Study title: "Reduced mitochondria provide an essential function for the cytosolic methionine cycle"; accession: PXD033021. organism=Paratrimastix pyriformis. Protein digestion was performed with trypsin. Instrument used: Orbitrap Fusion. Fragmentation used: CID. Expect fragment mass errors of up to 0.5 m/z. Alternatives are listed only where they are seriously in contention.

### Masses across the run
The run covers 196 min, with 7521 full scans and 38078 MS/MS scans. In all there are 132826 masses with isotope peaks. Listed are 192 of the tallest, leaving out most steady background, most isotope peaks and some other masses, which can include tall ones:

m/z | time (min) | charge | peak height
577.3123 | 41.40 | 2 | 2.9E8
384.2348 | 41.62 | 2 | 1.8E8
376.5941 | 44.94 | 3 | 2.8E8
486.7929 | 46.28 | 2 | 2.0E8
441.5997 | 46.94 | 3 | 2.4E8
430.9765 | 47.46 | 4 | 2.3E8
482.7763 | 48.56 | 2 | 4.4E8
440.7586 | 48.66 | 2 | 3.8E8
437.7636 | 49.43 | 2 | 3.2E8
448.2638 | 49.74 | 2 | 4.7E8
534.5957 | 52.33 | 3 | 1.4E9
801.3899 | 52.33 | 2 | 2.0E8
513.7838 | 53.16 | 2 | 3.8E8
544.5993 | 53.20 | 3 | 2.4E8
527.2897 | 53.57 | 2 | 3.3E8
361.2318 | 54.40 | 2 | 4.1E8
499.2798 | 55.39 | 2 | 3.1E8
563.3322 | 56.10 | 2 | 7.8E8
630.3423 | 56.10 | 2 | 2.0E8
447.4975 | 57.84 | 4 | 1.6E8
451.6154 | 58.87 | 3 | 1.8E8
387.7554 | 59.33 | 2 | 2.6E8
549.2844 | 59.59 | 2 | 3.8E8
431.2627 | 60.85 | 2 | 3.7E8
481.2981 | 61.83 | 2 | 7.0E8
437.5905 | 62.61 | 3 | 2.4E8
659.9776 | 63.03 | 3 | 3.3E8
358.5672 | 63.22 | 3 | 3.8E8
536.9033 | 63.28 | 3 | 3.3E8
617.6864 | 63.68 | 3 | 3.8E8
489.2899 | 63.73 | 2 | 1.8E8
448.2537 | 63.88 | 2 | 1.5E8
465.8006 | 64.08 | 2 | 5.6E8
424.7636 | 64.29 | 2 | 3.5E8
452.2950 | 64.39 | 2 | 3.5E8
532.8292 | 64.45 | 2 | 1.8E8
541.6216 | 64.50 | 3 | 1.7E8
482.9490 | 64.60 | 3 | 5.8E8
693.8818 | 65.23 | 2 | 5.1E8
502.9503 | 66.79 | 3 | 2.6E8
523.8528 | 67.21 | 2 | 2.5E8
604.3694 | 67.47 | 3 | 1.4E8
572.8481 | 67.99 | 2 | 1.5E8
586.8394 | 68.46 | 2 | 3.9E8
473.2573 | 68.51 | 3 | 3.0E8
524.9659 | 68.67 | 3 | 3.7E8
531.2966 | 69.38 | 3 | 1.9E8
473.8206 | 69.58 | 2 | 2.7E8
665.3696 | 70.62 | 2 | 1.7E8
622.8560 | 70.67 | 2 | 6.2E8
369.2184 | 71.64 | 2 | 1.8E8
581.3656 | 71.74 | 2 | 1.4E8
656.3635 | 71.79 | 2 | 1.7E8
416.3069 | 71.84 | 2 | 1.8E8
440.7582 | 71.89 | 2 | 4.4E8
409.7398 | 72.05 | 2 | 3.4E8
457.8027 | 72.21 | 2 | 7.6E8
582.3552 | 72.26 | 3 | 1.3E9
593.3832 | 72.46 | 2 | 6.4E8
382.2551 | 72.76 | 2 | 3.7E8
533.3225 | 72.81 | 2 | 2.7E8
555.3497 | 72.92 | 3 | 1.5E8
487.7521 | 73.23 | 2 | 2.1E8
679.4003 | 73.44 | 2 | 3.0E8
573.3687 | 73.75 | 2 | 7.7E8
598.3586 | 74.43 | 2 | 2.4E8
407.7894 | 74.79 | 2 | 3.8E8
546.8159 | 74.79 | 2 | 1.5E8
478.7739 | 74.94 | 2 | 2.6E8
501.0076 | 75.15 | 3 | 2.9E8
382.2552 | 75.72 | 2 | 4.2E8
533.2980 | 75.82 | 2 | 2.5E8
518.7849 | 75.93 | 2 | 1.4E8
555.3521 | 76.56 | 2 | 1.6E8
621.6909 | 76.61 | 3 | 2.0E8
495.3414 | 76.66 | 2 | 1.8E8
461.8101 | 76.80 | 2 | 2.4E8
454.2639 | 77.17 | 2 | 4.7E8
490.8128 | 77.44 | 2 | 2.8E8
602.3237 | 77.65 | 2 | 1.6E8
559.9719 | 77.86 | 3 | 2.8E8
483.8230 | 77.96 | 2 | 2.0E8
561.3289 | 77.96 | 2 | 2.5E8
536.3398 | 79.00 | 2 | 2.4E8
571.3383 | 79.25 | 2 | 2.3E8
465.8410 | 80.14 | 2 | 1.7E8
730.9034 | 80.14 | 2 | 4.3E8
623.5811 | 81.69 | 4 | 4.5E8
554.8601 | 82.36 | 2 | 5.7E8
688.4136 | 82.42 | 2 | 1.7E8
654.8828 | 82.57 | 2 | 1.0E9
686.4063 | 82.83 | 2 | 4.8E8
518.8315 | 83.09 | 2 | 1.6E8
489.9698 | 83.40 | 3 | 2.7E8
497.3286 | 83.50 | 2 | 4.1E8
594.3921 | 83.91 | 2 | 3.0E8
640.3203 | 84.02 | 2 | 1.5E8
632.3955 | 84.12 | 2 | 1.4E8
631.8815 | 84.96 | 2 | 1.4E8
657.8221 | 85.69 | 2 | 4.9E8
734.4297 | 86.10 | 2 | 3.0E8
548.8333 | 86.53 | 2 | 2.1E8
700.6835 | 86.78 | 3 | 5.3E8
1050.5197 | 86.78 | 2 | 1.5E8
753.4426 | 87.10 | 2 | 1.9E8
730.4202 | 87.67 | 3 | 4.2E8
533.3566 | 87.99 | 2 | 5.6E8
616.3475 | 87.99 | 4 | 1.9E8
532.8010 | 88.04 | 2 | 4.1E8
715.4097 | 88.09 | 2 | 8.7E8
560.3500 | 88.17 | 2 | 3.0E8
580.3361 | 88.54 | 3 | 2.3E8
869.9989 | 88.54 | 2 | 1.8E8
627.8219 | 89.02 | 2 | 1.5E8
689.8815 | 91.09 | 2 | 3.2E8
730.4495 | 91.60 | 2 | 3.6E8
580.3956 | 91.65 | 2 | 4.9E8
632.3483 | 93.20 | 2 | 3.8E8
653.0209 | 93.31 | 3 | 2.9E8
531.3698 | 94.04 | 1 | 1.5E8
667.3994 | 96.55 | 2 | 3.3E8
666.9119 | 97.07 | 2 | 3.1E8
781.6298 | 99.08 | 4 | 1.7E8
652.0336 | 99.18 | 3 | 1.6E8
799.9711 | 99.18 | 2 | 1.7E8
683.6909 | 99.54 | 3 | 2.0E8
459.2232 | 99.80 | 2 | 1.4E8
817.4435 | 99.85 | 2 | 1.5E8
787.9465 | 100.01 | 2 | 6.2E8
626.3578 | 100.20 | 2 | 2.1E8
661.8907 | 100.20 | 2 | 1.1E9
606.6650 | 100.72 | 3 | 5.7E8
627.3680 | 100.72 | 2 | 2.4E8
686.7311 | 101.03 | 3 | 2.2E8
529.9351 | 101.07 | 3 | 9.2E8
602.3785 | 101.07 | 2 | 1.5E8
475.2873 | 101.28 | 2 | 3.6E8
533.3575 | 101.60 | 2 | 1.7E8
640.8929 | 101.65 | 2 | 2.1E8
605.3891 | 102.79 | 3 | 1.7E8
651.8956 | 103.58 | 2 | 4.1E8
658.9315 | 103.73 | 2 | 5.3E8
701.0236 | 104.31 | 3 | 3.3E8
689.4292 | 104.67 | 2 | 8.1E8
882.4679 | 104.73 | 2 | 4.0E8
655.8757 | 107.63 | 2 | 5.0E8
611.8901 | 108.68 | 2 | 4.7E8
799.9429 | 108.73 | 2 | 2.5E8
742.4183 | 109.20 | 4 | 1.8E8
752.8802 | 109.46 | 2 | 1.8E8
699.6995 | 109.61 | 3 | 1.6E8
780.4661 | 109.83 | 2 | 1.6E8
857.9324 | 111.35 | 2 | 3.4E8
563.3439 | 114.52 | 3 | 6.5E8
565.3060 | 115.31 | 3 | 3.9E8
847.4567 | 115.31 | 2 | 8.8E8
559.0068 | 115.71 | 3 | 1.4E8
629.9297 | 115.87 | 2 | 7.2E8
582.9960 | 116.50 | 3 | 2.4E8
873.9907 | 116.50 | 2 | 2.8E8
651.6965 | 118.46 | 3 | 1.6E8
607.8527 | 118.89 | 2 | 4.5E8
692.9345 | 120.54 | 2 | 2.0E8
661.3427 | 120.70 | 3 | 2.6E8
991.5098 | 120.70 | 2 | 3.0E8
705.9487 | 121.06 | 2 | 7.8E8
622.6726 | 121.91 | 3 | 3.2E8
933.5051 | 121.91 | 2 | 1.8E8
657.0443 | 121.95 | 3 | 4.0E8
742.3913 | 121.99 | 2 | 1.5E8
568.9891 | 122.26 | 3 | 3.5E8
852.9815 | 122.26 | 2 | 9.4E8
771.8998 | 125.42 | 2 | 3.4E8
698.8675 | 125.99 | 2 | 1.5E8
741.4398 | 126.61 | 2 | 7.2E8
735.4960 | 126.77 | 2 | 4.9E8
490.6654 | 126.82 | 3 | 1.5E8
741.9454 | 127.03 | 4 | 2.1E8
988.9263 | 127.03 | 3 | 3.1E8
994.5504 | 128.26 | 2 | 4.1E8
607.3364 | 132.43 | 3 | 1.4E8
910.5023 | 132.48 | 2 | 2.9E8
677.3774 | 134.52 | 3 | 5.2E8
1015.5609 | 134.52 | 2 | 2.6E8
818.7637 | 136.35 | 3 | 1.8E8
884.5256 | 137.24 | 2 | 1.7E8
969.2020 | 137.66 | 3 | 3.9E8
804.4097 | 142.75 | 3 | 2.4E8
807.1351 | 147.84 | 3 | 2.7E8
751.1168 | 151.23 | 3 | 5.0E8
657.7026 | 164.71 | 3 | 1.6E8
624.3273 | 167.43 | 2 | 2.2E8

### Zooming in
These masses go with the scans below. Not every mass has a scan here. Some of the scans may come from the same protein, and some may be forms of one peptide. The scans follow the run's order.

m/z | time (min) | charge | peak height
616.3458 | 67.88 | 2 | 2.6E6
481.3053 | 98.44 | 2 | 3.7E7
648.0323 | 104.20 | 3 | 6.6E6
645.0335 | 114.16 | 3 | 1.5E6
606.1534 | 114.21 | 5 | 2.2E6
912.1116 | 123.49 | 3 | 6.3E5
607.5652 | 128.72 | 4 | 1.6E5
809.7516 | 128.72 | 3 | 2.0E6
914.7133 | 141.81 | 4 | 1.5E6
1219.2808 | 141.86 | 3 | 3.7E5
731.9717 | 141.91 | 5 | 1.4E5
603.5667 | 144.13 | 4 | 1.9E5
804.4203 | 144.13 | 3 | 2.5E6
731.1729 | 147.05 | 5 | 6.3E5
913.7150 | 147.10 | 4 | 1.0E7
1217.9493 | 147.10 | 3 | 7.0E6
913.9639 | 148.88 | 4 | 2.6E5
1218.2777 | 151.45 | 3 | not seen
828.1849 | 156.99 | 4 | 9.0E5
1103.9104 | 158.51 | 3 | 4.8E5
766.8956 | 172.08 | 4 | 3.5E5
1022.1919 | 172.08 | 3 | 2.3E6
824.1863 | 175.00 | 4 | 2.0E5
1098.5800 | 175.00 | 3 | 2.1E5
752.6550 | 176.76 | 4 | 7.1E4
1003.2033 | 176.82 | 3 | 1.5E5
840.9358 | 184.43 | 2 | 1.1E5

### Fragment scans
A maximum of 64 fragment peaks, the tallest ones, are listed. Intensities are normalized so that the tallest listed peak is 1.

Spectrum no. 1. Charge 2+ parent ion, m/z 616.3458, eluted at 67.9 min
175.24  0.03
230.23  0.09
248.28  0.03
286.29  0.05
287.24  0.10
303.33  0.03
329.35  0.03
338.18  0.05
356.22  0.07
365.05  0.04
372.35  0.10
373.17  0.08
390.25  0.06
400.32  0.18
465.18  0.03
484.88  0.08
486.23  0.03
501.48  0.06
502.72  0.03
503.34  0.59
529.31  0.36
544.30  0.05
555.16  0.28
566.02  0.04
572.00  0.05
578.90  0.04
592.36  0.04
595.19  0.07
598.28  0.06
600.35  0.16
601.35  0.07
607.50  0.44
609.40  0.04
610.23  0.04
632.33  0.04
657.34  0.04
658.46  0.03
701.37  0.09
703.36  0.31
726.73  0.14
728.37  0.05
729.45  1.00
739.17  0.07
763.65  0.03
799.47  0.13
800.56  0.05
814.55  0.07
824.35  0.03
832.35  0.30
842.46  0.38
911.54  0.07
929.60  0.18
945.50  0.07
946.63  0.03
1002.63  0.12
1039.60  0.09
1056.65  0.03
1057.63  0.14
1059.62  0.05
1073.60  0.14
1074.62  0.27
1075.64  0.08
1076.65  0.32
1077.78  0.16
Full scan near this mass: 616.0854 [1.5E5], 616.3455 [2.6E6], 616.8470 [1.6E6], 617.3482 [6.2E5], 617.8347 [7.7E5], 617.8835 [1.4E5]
Ions assigned:
mz,ion
175.24,y1
303.33,y2
390.25,y3
503.34,y4
632.33,y5
703.36,y6
832.35,y7
945.50,y8
287.24,b1
400.32,b2
529.31,b3
600.35,b4
729.45,b5
842.46,b6
929.60,b7
1057.63,b8
286.29,y2-NH3
486.23,y4-NH3
911.54,b7-H2O
1039.60,b8-H2O
372.35,a2
501.48,a3
607.50,p-H2O++
601.35,b4 isotope
946.63,y8 isotope
First choice: (tmt)-GLEAEISQR
How sure: 0.99

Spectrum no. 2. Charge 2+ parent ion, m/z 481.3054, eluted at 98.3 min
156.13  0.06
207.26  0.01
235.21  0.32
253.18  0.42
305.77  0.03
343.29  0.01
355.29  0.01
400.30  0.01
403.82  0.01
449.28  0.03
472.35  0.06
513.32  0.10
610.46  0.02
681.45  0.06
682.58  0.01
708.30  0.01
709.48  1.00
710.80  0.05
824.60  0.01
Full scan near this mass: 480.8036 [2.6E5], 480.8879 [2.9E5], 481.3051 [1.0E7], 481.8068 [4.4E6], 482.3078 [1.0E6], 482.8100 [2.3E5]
Ions assigned:
mz,ion
156.13,y1
253.18,y2
449.28,y4
343.29,b1
400.30,b2
513.32,b3
610.46,b4
709.48,b5
235.21,y2-H2O
681.45,a5
472.35,p-H2O++
First choice: (tmt)-LGLPVPH
How sure: 0.50
Competing matches: (tmt)-IGLPVPH (prob. 0.50)
Mass alone cannot separate the I and L versions.

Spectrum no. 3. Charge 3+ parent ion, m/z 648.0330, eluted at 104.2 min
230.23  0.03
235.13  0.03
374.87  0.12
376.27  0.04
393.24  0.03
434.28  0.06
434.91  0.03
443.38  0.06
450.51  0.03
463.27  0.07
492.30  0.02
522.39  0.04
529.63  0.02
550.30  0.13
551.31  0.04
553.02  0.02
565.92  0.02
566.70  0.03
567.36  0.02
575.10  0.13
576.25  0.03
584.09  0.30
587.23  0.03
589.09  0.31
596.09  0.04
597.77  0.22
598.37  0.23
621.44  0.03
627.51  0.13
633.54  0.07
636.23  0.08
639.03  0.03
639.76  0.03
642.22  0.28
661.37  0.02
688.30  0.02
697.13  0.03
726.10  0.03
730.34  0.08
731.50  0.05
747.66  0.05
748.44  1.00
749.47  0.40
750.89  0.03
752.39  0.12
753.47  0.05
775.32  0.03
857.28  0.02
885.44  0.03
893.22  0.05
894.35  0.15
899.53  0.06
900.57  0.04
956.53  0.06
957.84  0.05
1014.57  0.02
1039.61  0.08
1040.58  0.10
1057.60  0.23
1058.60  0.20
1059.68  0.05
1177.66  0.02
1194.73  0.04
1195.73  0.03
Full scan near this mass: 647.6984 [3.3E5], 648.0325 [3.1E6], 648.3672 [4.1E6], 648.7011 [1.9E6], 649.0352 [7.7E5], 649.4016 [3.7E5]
Ions assigned:
mz,ion
376.27,y1
463.27,y2
550.30,y3
748.44,y5
374.87,y5++
885.44,y6
443.38,y6++
522.39,y8++
726.10,y11++
393.24,b1
492.30,b2
752.39,b4
899.53,b5
956.53,b6
1057.60,b7
1194.73,b8
597.77,b8++
730.34,y5-H2O
434.28,y6-H2O++
621.44,b3-H2O
1039.61,b7-H2O
589.09,b8-H2O++
642.22,p-H2O+++
551.31,y3 isotope
731.50,y5-H2O isotope
749.47,y5 isotope
753.47,b4 isotope
900.57,b5 isotope
1195.73,b8 isotope
First choice: (tmt)-YVFLFGTHPTSSK(tmt)
How sure: 0.99

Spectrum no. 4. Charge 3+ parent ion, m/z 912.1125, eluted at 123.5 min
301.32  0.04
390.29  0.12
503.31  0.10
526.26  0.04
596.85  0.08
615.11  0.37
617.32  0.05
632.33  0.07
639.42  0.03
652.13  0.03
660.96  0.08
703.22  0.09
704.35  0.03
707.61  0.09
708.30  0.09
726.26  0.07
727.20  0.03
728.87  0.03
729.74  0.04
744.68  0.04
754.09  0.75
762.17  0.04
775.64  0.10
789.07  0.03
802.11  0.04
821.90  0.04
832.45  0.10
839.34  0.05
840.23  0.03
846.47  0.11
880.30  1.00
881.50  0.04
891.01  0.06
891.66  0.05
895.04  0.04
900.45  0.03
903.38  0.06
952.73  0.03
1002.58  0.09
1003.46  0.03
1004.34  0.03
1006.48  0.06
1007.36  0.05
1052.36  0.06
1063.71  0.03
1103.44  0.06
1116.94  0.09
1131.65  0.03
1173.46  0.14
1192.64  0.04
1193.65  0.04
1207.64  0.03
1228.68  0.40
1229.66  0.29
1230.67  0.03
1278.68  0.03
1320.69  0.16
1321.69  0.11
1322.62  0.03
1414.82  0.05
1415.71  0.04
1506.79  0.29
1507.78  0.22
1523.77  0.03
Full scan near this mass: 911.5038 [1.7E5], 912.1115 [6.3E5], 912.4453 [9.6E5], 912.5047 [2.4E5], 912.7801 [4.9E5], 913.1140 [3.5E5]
Relative to scan 1, this peptide measures about 1502.64 Da heavier. The peaks in common include scan 1's y3, y4, y5 and y7.
Ions assigned:
mz,ion
390.29,y3
503.31,y4
632.33,y5
832.45,y7
1002.58,y9
1131.65,y10
1228.68,y11
615.11,y11++
1414.82,y12
708.30,y12++
775.64,b5
846.47,b6
1006.48,b7
1063.71,b8
1192.64,b9
1320.69,b10
1506.79,b11
754.09,b11++
1116.94,b18++
1173.46,b19++
1207.64,b20-H2O++
1003.46,y9 isotope
1229.66,y11 isotope
1321.69,b10 isotope
1415.71,y12 isotope
1507.78,b11 isotope
First choice: (tmt)-TITTEAC(cam)GEQWPEGLEAEISQR
How sure: 0.99

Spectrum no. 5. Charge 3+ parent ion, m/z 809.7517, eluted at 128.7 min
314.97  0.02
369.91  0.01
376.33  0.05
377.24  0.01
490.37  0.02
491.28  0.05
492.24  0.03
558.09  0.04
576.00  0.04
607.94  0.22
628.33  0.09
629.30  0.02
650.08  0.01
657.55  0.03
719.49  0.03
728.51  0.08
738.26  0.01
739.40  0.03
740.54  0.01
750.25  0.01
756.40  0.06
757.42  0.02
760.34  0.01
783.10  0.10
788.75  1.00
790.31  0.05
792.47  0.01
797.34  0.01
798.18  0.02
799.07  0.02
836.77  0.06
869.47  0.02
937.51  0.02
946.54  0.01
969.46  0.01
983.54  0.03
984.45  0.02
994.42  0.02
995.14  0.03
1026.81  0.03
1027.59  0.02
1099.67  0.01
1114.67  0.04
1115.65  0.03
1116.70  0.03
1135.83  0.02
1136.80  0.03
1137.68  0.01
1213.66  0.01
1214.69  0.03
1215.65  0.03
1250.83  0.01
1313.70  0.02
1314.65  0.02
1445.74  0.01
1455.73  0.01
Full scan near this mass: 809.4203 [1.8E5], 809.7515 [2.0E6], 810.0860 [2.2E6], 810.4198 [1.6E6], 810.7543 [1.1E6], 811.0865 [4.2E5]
Ions assigned:
mz,ion
376.33,y1
491.28,y2
628.33,y3
756.40,y4
1114.67,y7
490.37,b2
1214.69,b8
1313.70,b9
836.77,b12++
1026.81,b15++
739.40,y4-NH3
629.30,y3 isotope
740.54,y4-NH3 isotope
757.42,y4 isotope
1215.65,b8 isotope
1314.65,b9 isotope
First choice: (tmt)-FIC(cam)M(ox)FGNVVMNIQHDK(tmt)
How sure: 0.99

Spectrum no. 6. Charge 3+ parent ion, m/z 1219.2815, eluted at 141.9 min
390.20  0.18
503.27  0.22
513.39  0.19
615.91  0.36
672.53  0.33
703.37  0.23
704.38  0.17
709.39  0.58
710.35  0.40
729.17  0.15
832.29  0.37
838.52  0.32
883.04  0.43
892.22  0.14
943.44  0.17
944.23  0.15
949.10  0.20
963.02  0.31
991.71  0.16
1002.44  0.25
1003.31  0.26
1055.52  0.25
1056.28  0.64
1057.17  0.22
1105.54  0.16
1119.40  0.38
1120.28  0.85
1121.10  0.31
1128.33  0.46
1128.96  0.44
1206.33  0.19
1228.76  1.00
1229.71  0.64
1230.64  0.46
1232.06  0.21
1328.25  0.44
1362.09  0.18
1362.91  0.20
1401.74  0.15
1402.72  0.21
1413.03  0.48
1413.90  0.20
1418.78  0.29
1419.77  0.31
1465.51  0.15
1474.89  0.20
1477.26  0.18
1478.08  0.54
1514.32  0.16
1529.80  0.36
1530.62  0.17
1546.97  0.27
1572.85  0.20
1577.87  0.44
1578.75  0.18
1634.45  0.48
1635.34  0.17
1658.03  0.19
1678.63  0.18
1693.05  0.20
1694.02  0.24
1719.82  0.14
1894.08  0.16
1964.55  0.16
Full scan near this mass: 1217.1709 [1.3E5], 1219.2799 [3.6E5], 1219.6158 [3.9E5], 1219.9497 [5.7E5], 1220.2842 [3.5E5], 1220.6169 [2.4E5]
Compared with scan 4, the neutral mass is about 921.51 Da heavier. Recurring here: that scan's y3, y4, y7, y9 and y11.
Ions assigned:
mz,ion
390.20,y3
503.27,y4
703.37,y6
832.29,y7
1002.44,y9
1228.76,y11
1418.78,y12
838.52,y14++
1105.54,y30+++
513.39,b3
709.39,b5
943.44,b7
1693.05,b14
1055.52,b18++
1119.40,b19++
1413.03,b24++
1477.26,b25++
1401.74,y12-NH3
1546.97,y13 or b13-NH3
1229.71,y11 isotope
1419.77,y12 isotope
1694.02,b14 isotope
First choice: (tmt)-IGLPVPHGFTITTEAC(cam)GEQW(kyn)PEGLEAEISQR
How sure: 0.90

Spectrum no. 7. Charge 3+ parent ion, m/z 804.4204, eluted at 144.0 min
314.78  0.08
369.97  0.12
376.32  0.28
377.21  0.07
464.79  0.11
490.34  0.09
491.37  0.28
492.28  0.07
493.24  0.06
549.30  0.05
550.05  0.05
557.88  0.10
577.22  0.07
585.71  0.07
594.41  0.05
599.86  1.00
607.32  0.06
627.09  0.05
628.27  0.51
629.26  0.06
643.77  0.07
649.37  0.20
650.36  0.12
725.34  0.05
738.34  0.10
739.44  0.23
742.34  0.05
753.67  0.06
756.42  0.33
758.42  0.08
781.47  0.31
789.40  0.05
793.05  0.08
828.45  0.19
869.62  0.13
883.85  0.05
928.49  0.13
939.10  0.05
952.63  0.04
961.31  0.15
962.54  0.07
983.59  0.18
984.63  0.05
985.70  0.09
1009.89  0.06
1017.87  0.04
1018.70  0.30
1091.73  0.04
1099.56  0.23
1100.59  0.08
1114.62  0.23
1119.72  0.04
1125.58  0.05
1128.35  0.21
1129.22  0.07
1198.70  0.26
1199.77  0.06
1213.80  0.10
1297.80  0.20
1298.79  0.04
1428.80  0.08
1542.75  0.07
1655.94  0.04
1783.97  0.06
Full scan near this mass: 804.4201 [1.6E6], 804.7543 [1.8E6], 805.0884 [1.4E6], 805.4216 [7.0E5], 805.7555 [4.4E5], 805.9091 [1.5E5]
Against scan 5, this peptide measures about 15.99 Da lighter. Recurring here: scan 5's b2, y1, y2, y3, y4 and y7. Shifted by that mass, divided by the ion's charge: scan 5's b8 to 1198.70, b9 to 1297.80, b12++ to 828.45, b15++ to 1018.70.
Ions assigned:
mz,ion
376.32,y1
491.37,y2
628.27,y3
314.78,y3++
756.42,y4
869.62,y5
983.59,y6
1114.62,y7
557.88,y7++
1213.80,y8
607.32,y8++
742.34,y11++
490.34,b2
781.47,b4
928.49,b5
464.79,b5++
985.70,b6
1099.56,b7
1198.70,b8
599.86,b8++
1297.80,b9
649.37,b9++
1428.80,b10
1542.75,b11
1655.94,b12
828.45,b12++
1783.97,b13
1018.70,b15++
739.44,y4-NH3
961.31,b14++ or y14++
629.26,y3 isotope
984.63,y6 isotope
1100.59,b7 isotope
1199.77,b8 isotope
1298.79,b9 isotope
First choice: (tmt)-FIC(cam)MFGNVVMNIQHDK(tmt)
How sure: 0.99

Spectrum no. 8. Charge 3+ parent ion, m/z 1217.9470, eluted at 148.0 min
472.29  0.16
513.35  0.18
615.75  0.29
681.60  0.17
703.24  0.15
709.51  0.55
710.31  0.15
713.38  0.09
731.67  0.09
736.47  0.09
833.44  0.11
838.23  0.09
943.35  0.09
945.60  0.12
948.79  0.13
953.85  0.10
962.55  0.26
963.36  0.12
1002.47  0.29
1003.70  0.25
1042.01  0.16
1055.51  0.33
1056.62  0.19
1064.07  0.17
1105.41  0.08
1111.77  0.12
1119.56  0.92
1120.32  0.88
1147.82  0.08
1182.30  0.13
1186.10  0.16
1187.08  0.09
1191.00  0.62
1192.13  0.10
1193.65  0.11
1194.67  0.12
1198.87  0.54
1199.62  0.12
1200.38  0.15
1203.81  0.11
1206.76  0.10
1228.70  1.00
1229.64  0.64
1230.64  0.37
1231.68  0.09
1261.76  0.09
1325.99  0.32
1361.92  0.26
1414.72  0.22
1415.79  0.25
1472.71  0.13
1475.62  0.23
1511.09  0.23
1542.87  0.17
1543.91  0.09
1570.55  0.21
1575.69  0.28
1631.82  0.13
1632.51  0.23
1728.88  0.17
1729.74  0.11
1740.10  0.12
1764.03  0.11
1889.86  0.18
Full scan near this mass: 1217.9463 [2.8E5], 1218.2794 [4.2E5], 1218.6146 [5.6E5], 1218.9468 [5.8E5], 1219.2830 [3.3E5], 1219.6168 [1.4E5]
Relative to scan 6, the neutral mass is about 4.00 Da lighter. Recurring here: that scan's b3, b5, b18++, b19++, y9 and y11. Moved by the same mass, divided by the ion's charge: that scan's b25++ to 1475.62, y12 to 1414.72.
Ions assigned:
mz,ion
945.60,y8
1002.47,y9
1228.70,y11
1414.72,y12
1542.87,y13
1728.88,y15
1570.55,y28++
513.35,b3
709.51,b5
472.29,b7++
1147.82,b9
1361.92,b11
1764.03,b15
962.55,b16++
1055.51,b18++
1119.56,b19++
1325.99,b22++
1475.62,b25++
1511.09,b26++
1575.69,b27++
1631.82,b28++
1193.65,y21-H2O++
1203.81,b20-H2O++
681.60,b11++ or a5
710.31,b5 isotope
1229.64,y11 isotope
1543.91,y13 isotope
1729.74,y15 isotope
First choice: (tmt)-IGLPVPHGFTITTEAC(cam)GEQWPEGLEAEISQR
How sure: 0.99

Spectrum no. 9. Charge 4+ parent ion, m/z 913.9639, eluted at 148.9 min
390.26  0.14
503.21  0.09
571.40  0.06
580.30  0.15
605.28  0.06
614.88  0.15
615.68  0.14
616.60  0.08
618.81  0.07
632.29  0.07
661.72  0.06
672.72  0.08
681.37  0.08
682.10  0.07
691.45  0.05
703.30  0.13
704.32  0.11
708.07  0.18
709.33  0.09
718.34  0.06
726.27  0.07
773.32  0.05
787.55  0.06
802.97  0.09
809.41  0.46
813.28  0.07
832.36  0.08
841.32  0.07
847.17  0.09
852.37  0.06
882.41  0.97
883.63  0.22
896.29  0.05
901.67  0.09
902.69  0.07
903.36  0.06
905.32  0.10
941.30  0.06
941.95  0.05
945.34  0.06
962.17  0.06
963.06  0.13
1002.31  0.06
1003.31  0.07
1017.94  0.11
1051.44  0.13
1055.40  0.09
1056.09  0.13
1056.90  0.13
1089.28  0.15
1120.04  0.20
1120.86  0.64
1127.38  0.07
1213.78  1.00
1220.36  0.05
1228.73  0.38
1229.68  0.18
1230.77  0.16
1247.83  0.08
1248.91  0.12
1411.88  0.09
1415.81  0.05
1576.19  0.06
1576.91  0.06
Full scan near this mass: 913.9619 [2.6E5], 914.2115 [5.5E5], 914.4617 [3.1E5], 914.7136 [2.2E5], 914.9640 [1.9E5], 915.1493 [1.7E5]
Ions assigned:
mz,ion
390.26,y3
503.21,y4
632.29,y5
703.30,y6
832.36,y7
1228.73,y11
614.88,y11++
708.07,y12++
709.33,b5
1248.91,b10
847.17,b14++
882.41,b15++
1055.40,b18++
1120.04,b19++
691.45,b5-H2O
1229.68,y11 isotope
First choice: (tmt)-IGLPVPHGFTITTEAC(cam)GEQWPEGLEAEISQR as its M+1 isotope
How sure: 0.85

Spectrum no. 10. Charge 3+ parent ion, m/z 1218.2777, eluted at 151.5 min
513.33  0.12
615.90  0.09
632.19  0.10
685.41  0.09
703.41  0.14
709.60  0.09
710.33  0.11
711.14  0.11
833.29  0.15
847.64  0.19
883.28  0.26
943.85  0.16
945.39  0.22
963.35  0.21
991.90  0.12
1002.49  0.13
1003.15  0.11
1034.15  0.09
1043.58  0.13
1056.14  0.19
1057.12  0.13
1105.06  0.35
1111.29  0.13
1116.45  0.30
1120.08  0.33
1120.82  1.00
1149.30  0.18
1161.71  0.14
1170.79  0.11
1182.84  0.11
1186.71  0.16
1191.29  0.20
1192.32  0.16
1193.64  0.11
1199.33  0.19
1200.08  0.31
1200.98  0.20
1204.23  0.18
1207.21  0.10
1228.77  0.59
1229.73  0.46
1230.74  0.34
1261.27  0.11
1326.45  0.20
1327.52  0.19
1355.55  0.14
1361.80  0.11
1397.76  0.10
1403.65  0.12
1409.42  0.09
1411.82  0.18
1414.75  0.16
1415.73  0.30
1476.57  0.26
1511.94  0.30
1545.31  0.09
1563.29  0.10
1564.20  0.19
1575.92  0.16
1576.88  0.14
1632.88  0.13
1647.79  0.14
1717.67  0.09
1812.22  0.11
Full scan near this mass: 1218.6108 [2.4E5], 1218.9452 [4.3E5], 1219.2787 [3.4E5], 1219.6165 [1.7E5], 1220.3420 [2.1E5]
Ions assigned: nothing assigned
First choice: no peptide assigned

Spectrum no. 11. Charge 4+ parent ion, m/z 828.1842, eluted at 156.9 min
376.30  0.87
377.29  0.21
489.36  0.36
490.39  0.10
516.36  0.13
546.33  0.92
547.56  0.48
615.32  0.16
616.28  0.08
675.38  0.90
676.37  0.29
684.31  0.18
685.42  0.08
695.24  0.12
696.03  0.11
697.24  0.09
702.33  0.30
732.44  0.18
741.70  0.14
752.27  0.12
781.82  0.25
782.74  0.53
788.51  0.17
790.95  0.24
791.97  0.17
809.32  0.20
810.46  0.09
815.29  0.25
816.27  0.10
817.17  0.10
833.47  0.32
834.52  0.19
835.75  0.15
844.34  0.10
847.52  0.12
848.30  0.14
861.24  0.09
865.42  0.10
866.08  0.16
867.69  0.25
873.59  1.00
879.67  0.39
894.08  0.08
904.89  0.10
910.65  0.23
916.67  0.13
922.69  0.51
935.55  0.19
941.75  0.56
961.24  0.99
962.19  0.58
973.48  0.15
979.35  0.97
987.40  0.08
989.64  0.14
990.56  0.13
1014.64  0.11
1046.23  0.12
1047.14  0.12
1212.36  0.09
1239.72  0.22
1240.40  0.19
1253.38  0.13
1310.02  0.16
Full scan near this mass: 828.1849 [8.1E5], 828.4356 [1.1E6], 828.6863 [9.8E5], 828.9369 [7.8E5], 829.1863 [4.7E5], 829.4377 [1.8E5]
Ions assigned:
mz,ion
376.30,y1
489.36,y2
546.33,y3
675.38,y4
788.51,y5
990.56,y7
865.42,y14++
516.36,b4
615.32,b5
702.33,b6
833.47,b7
987.40,b9
790.95,b14++
847.52,b15++
904.89,b16++
961.24,b17++
989.64,b18++
1046.23,b19++
781.82,b14-H2O++
377.29,y1 isotope
490.39,y2 isotope
616.28,b5 isotope
676.37,y4 isotope
834.52,b7 isotope
First choice: (tmt)-SGAAVSMPGMM(ox)DTVLNLGLNDTTIEGLK(tmt)
How sure: 0.50
Competing matches: (tmt)-SGAAVSMPGM(ox)MDTVLNLGLNDTTIEGLK(tmt) (prob. 0.45)
Positional isomers that this scan does not fully resolve.

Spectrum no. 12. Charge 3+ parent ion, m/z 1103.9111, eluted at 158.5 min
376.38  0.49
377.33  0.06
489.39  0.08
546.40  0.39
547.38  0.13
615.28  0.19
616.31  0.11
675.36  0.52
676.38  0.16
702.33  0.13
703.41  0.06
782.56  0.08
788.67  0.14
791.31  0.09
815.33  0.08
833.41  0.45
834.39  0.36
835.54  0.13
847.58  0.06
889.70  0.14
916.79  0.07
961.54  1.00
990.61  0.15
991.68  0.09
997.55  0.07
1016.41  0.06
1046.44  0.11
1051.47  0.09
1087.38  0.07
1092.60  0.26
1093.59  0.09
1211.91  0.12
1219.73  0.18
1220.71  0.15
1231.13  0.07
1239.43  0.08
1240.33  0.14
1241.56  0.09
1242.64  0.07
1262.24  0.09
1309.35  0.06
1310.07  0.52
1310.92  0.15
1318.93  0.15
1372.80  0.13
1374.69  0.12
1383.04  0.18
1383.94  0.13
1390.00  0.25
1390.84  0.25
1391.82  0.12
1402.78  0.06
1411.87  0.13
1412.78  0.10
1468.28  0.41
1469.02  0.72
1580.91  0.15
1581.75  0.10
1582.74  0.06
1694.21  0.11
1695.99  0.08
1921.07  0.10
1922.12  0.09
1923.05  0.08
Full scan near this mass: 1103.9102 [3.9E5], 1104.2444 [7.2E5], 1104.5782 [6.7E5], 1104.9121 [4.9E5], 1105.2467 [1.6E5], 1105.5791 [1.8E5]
Ions assigned:
mz,ion
376.38,y1
489.39,y2
546.40,y3
675.36,y4
788.67,y5
889.70,y6
990.61,y7
1219.73,y9
1390.00,y11
1239.43,y21++
1469.02,y26++
615.28,b5
702.33,b6
833.41,b7
1580.91,b14
791.31,b14++
847.58,b15++
1921.07,b17
1046.44,b19++
1383.04,b25++
1372.80,y11-NH3
815.33,b7-H2O
1309.35,b24-H2O++
377.33,y1 isotope
547.38,y3 isotope
676.38,y4 isotope
703.41,b6 isotope
991.68,y7 isotope
1220.71,y9 isotope
1390.84,y11 isotope
1581.75,b14 isotope
1922.12,b17 isotope
First choice: (tmt)-SGAAVSMPGM(ox)MDTVLNLGLNDTTIEGLK(tmt)
How sure: 0.50
Competing matches: (tmt)-SGAAVSMPGMM(ox)DTVLNLGLNDTTIEGLK(tmt) (prob. 0.45)
Positional isomers that this scan does not fully resolve.

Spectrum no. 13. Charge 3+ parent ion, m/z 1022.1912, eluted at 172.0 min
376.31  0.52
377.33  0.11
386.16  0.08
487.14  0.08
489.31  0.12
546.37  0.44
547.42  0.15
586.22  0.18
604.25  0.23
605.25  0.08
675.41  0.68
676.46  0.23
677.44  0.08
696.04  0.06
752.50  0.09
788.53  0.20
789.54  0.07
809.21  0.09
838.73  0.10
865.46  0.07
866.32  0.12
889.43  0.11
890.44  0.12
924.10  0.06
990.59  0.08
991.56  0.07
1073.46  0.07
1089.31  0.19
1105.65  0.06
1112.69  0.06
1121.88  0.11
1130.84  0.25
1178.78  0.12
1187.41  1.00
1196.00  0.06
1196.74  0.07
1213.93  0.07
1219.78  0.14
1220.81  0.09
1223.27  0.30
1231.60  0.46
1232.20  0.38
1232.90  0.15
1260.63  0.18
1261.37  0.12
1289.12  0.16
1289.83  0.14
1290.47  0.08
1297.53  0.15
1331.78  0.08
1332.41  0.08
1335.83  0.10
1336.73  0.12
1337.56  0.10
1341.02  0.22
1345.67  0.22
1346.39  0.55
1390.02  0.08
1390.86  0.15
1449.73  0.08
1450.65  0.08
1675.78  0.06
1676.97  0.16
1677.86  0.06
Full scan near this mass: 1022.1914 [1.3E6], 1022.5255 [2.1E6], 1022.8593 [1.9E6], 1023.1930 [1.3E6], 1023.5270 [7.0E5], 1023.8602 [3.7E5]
Ions assigned:
mz,ion
376.31,y1
489.31,y2
546.37,y3
675.41,y4
788.53,y5
990.59,y7
1105.65,y8
1219.78,y9
809.21,y13++
865.46,y14++
1231.60,y21++
1390.02,y24++
386.16,b5
604.25,b7
889.43,b10
1675.78,b17
838.73,b17++
586.22,b7-H2O
377.33,y1 isotope
547.42,y3 isotope
605.25,b7 isotope
676.46,y4 isotope
789.54,y5 isotope
991.56,y7 isotope
1220.81,y9 isotope
First choice: SGAAVSMPGMMDTVLNLGLNDTTIEGLK(tmt)
How sure: 0.99

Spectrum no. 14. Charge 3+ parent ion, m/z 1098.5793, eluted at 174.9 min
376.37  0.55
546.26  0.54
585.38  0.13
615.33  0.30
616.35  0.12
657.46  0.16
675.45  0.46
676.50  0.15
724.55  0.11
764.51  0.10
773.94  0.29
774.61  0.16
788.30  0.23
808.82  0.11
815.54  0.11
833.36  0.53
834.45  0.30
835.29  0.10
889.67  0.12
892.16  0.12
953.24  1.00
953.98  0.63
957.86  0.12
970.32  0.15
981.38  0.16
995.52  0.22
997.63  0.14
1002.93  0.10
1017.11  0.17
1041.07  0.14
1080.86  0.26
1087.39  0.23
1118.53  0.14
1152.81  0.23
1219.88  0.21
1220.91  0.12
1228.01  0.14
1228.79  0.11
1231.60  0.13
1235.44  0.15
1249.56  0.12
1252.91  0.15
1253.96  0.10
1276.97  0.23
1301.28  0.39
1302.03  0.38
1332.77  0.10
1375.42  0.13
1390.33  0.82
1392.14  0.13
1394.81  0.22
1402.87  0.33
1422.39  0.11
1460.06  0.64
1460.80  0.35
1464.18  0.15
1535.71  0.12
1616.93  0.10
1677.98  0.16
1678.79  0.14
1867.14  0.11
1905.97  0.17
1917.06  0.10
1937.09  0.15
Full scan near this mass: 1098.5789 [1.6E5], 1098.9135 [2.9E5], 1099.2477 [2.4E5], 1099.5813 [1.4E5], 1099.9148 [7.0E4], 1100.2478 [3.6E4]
Compared with scan 13, this peptide measures about 229.16 Da heavier. Recurring here: scan 13's y1, y3, y4, y5 and y9. Moved by the same mass, divided by the ion's charge: that scan's b5 to 615.33, b7 to 833.36, b10 to 1118.53, b17++ to 953.24.
Ions assigned:
mz,ion
376.37,y1
546.26,y3
675.45,y4
788.30,y5
889.67,y6
1219.88,y9
1332.77,y10
1616.93,y13
1460.80,y26++
615.33,b5
833.36,b7
1118.53,b10
1249.56,b11
1677.98,b15
953.24,b17++
981.38,b18++
1152.81,b21++
1402.87,b26++
1460.06,b27++
657.46,y4-H2O
815.54,b7-H2O
773.94,b14-H2O++
1301.28,b24-H2O++
1231.60,b11-H2O or y21++
616.35,b5 isotope
676.50,y4 isotope
834.45,b7 isotope
1220.91,y9 isotope
1678.79,b15 isotope
First choice: (tmt)-SGAAVSMPGMMDTVLNLGLNDTTIEGLK(tmt)
How sure: 0.90

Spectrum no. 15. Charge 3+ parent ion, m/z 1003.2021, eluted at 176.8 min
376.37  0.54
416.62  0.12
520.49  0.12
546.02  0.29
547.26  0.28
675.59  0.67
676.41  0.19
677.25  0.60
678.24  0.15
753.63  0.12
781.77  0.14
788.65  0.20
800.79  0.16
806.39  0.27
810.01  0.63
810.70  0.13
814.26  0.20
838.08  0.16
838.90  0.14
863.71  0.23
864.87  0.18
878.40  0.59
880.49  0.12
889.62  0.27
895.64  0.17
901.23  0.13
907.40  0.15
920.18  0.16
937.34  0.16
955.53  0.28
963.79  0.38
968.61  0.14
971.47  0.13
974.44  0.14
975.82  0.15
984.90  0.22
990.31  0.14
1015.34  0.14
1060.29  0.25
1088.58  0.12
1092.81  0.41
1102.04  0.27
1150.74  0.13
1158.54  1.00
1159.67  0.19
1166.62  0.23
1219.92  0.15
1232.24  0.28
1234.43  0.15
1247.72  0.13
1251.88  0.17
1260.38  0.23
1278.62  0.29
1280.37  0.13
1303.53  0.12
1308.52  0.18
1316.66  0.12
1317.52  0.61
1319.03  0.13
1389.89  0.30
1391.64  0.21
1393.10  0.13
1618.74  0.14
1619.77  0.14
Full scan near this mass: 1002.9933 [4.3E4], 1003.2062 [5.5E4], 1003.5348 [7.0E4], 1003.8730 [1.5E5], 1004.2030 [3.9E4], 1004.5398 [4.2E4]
Against scan 13, the neutral mass is about 56.97 Da lighter. Shared peaks include scan 13's y1, y4, y5 and y9. Shifted by that mass, divided by the ion's charge: that scan's b17 to 1618.74 (b13 here), b17++ to 810.01 (b13++ here).
Ions assigned:
mz,ion
376.37,y1
675.59,y4
788.65,y5
889.62,y6
1219.92,y9
1389.89,y11
963.79,b7
1278.62,b10
1391.64,b11
753.63,b12++
1618.74,b13
810.01,b13++
1060.29,b18++
1260.38,b22++
1316.66,b23++
1158.54,b20-H2O++
1088.58,y18++ or y8-NH3
676.41,y4 isotope
1619.77,b13 isotope
First choice: (tmt)-VSMPGMMDTVLNLGLNDTTIEGLK(tmt)
How sure: 0.99

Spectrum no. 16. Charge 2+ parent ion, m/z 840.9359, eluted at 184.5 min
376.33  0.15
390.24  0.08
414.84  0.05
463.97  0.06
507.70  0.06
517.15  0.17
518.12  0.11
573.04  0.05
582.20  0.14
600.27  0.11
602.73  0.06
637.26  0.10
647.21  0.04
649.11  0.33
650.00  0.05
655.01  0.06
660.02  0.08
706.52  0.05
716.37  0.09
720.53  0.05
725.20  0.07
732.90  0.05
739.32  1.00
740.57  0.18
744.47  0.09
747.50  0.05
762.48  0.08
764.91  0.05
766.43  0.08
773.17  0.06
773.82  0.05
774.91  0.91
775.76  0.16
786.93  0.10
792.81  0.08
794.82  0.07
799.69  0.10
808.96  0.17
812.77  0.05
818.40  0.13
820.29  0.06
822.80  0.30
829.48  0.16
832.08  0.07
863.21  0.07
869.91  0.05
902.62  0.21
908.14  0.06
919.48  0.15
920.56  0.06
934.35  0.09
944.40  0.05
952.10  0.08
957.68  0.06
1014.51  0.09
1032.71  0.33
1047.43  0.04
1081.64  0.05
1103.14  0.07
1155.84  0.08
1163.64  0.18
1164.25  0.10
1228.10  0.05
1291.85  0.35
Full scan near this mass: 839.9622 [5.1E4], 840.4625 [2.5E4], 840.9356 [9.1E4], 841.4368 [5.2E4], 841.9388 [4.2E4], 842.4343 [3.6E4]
Ions assigned:
mz,ion
390.24,y3
649.11,y5
762.48,y6
863.21,y7
934.35,y8
1081.64,y9
600.27,b4
747.50,b5
818.40,b6
919.48,b7
1032.71,b8
1163.64,b9
1291.85,b10
582.20,b4-H2O
1014.51,b8-H2O
650.00,y5 isotope
920.56,b7 isotope
First choice: (tmt)-LEGAFATIMQWAN
How sure: 0.99

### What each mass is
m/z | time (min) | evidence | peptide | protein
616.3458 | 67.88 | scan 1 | (tmt)-GLEAEISQR | PPDK
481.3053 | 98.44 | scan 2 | (tmt)-LGLPVPH (I or L uncertain) | PPDK
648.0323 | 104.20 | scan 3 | (tmt)-YVFLFGTHPTSSK(tmt) | PPDK
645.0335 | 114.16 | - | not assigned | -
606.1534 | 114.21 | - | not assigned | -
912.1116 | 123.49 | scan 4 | (tmt)-TITTEAC(cam)GEQWPEGLEAEISQR | PPDK
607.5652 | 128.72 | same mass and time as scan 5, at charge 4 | (tmt)-FIC(cam)M(ox)FGNVVMNIQHDK(tmt) | PPDK
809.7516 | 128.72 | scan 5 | (tmt)-FIC(cam)M(ox)FGNVVMNIQHDK(tmt) | PPDK
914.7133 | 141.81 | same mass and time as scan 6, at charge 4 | (tmt)-IGLPVPHGFTITTEAC(cam)GEQW(kyn)PEGLEAEISQR | PPDK
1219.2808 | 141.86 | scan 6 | (tmt)-IGLPVPHGFTITTEAC(cam)GEQW(kyn)PEGLEAEISQR | PPDK
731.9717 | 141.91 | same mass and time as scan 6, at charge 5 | (tmt)-IGLPVPHGFTITTEAC(cam)GEQW(kyn)PEGLEAEISQR | PPDK
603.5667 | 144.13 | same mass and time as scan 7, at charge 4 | (tmt)-FIC(cam)MFGNVVMNIQHDK(tmt) | PPDK
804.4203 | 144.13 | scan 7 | (tmt)-FIC(cam)MFGNVVMNIQHDK(tmt) | PPDK
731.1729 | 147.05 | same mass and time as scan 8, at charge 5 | (tmt)-IGLPVPHGFTITTEAC(cam)GEQWPEGLEAEISQR | PPDK
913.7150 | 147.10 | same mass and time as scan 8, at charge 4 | (tmt)-IGLPVPHGFTITTEAC(cam)GEQWPEGLEAEISQR | PPDK
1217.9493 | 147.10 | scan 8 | (tmt)-IGLPVPHGFTITTEAC(cam)GEQWPEGLEAEISQR | PPDK
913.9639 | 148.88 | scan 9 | (tmt)-IGLPVPHGFTITTEAC(cam)GEQWPEGLEAEISQR as its M+1 isotope | PPDK
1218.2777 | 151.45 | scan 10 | not assigned | -
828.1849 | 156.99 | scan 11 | (tmt)-SGAAVSMPGMM(ox)DTVLNLGLNDTTIEGLK(tmt) (site uncertain) | PPDK
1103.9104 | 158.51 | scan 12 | (tmt)-SGAAVSMPGM(ox)MDTVLNLGLNDTTIEGLK(tmt) (site uncertain) | PPDK
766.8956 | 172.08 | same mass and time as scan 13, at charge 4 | SGAAVSMPGMMDTVLNLGLNDTTIEGLK(tmt) | PPDK
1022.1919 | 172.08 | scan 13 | SGAAVSMPGMMDTVLNLGLNDTTIEGLK(tmt) | PPDK
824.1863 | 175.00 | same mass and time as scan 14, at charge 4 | (tmt)-SGAAVSMPGMMDTVLNLGLNDTTIEGLK(tmt) | PPDK
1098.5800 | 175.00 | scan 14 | (tmt)-SGAAVSMPGMMDTVLNLGLNDTTIEGLK(tmt) | PPDK
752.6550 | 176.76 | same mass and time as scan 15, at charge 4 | (tmt)-VSMPGMMDTVLNLGLNDTTIEGLK(tmt) | PPDK
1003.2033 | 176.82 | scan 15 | (tmt)-VSMPGMMDTVLNLGLNDTTIEGLK(tmt) | PPDK
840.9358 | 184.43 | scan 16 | (tmt)-LEGAFATIMQWAN | a variant or close relative of PPDK

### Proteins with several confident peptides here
- Scans 1, 2, 3, 4, 5, 6, 7, 8, 9, 11, 12, 13, 14, 15 and 16: 9 peptides of Pyruvate, phosphate dikinase (PPDK, A0SNX6) or of its close relatives.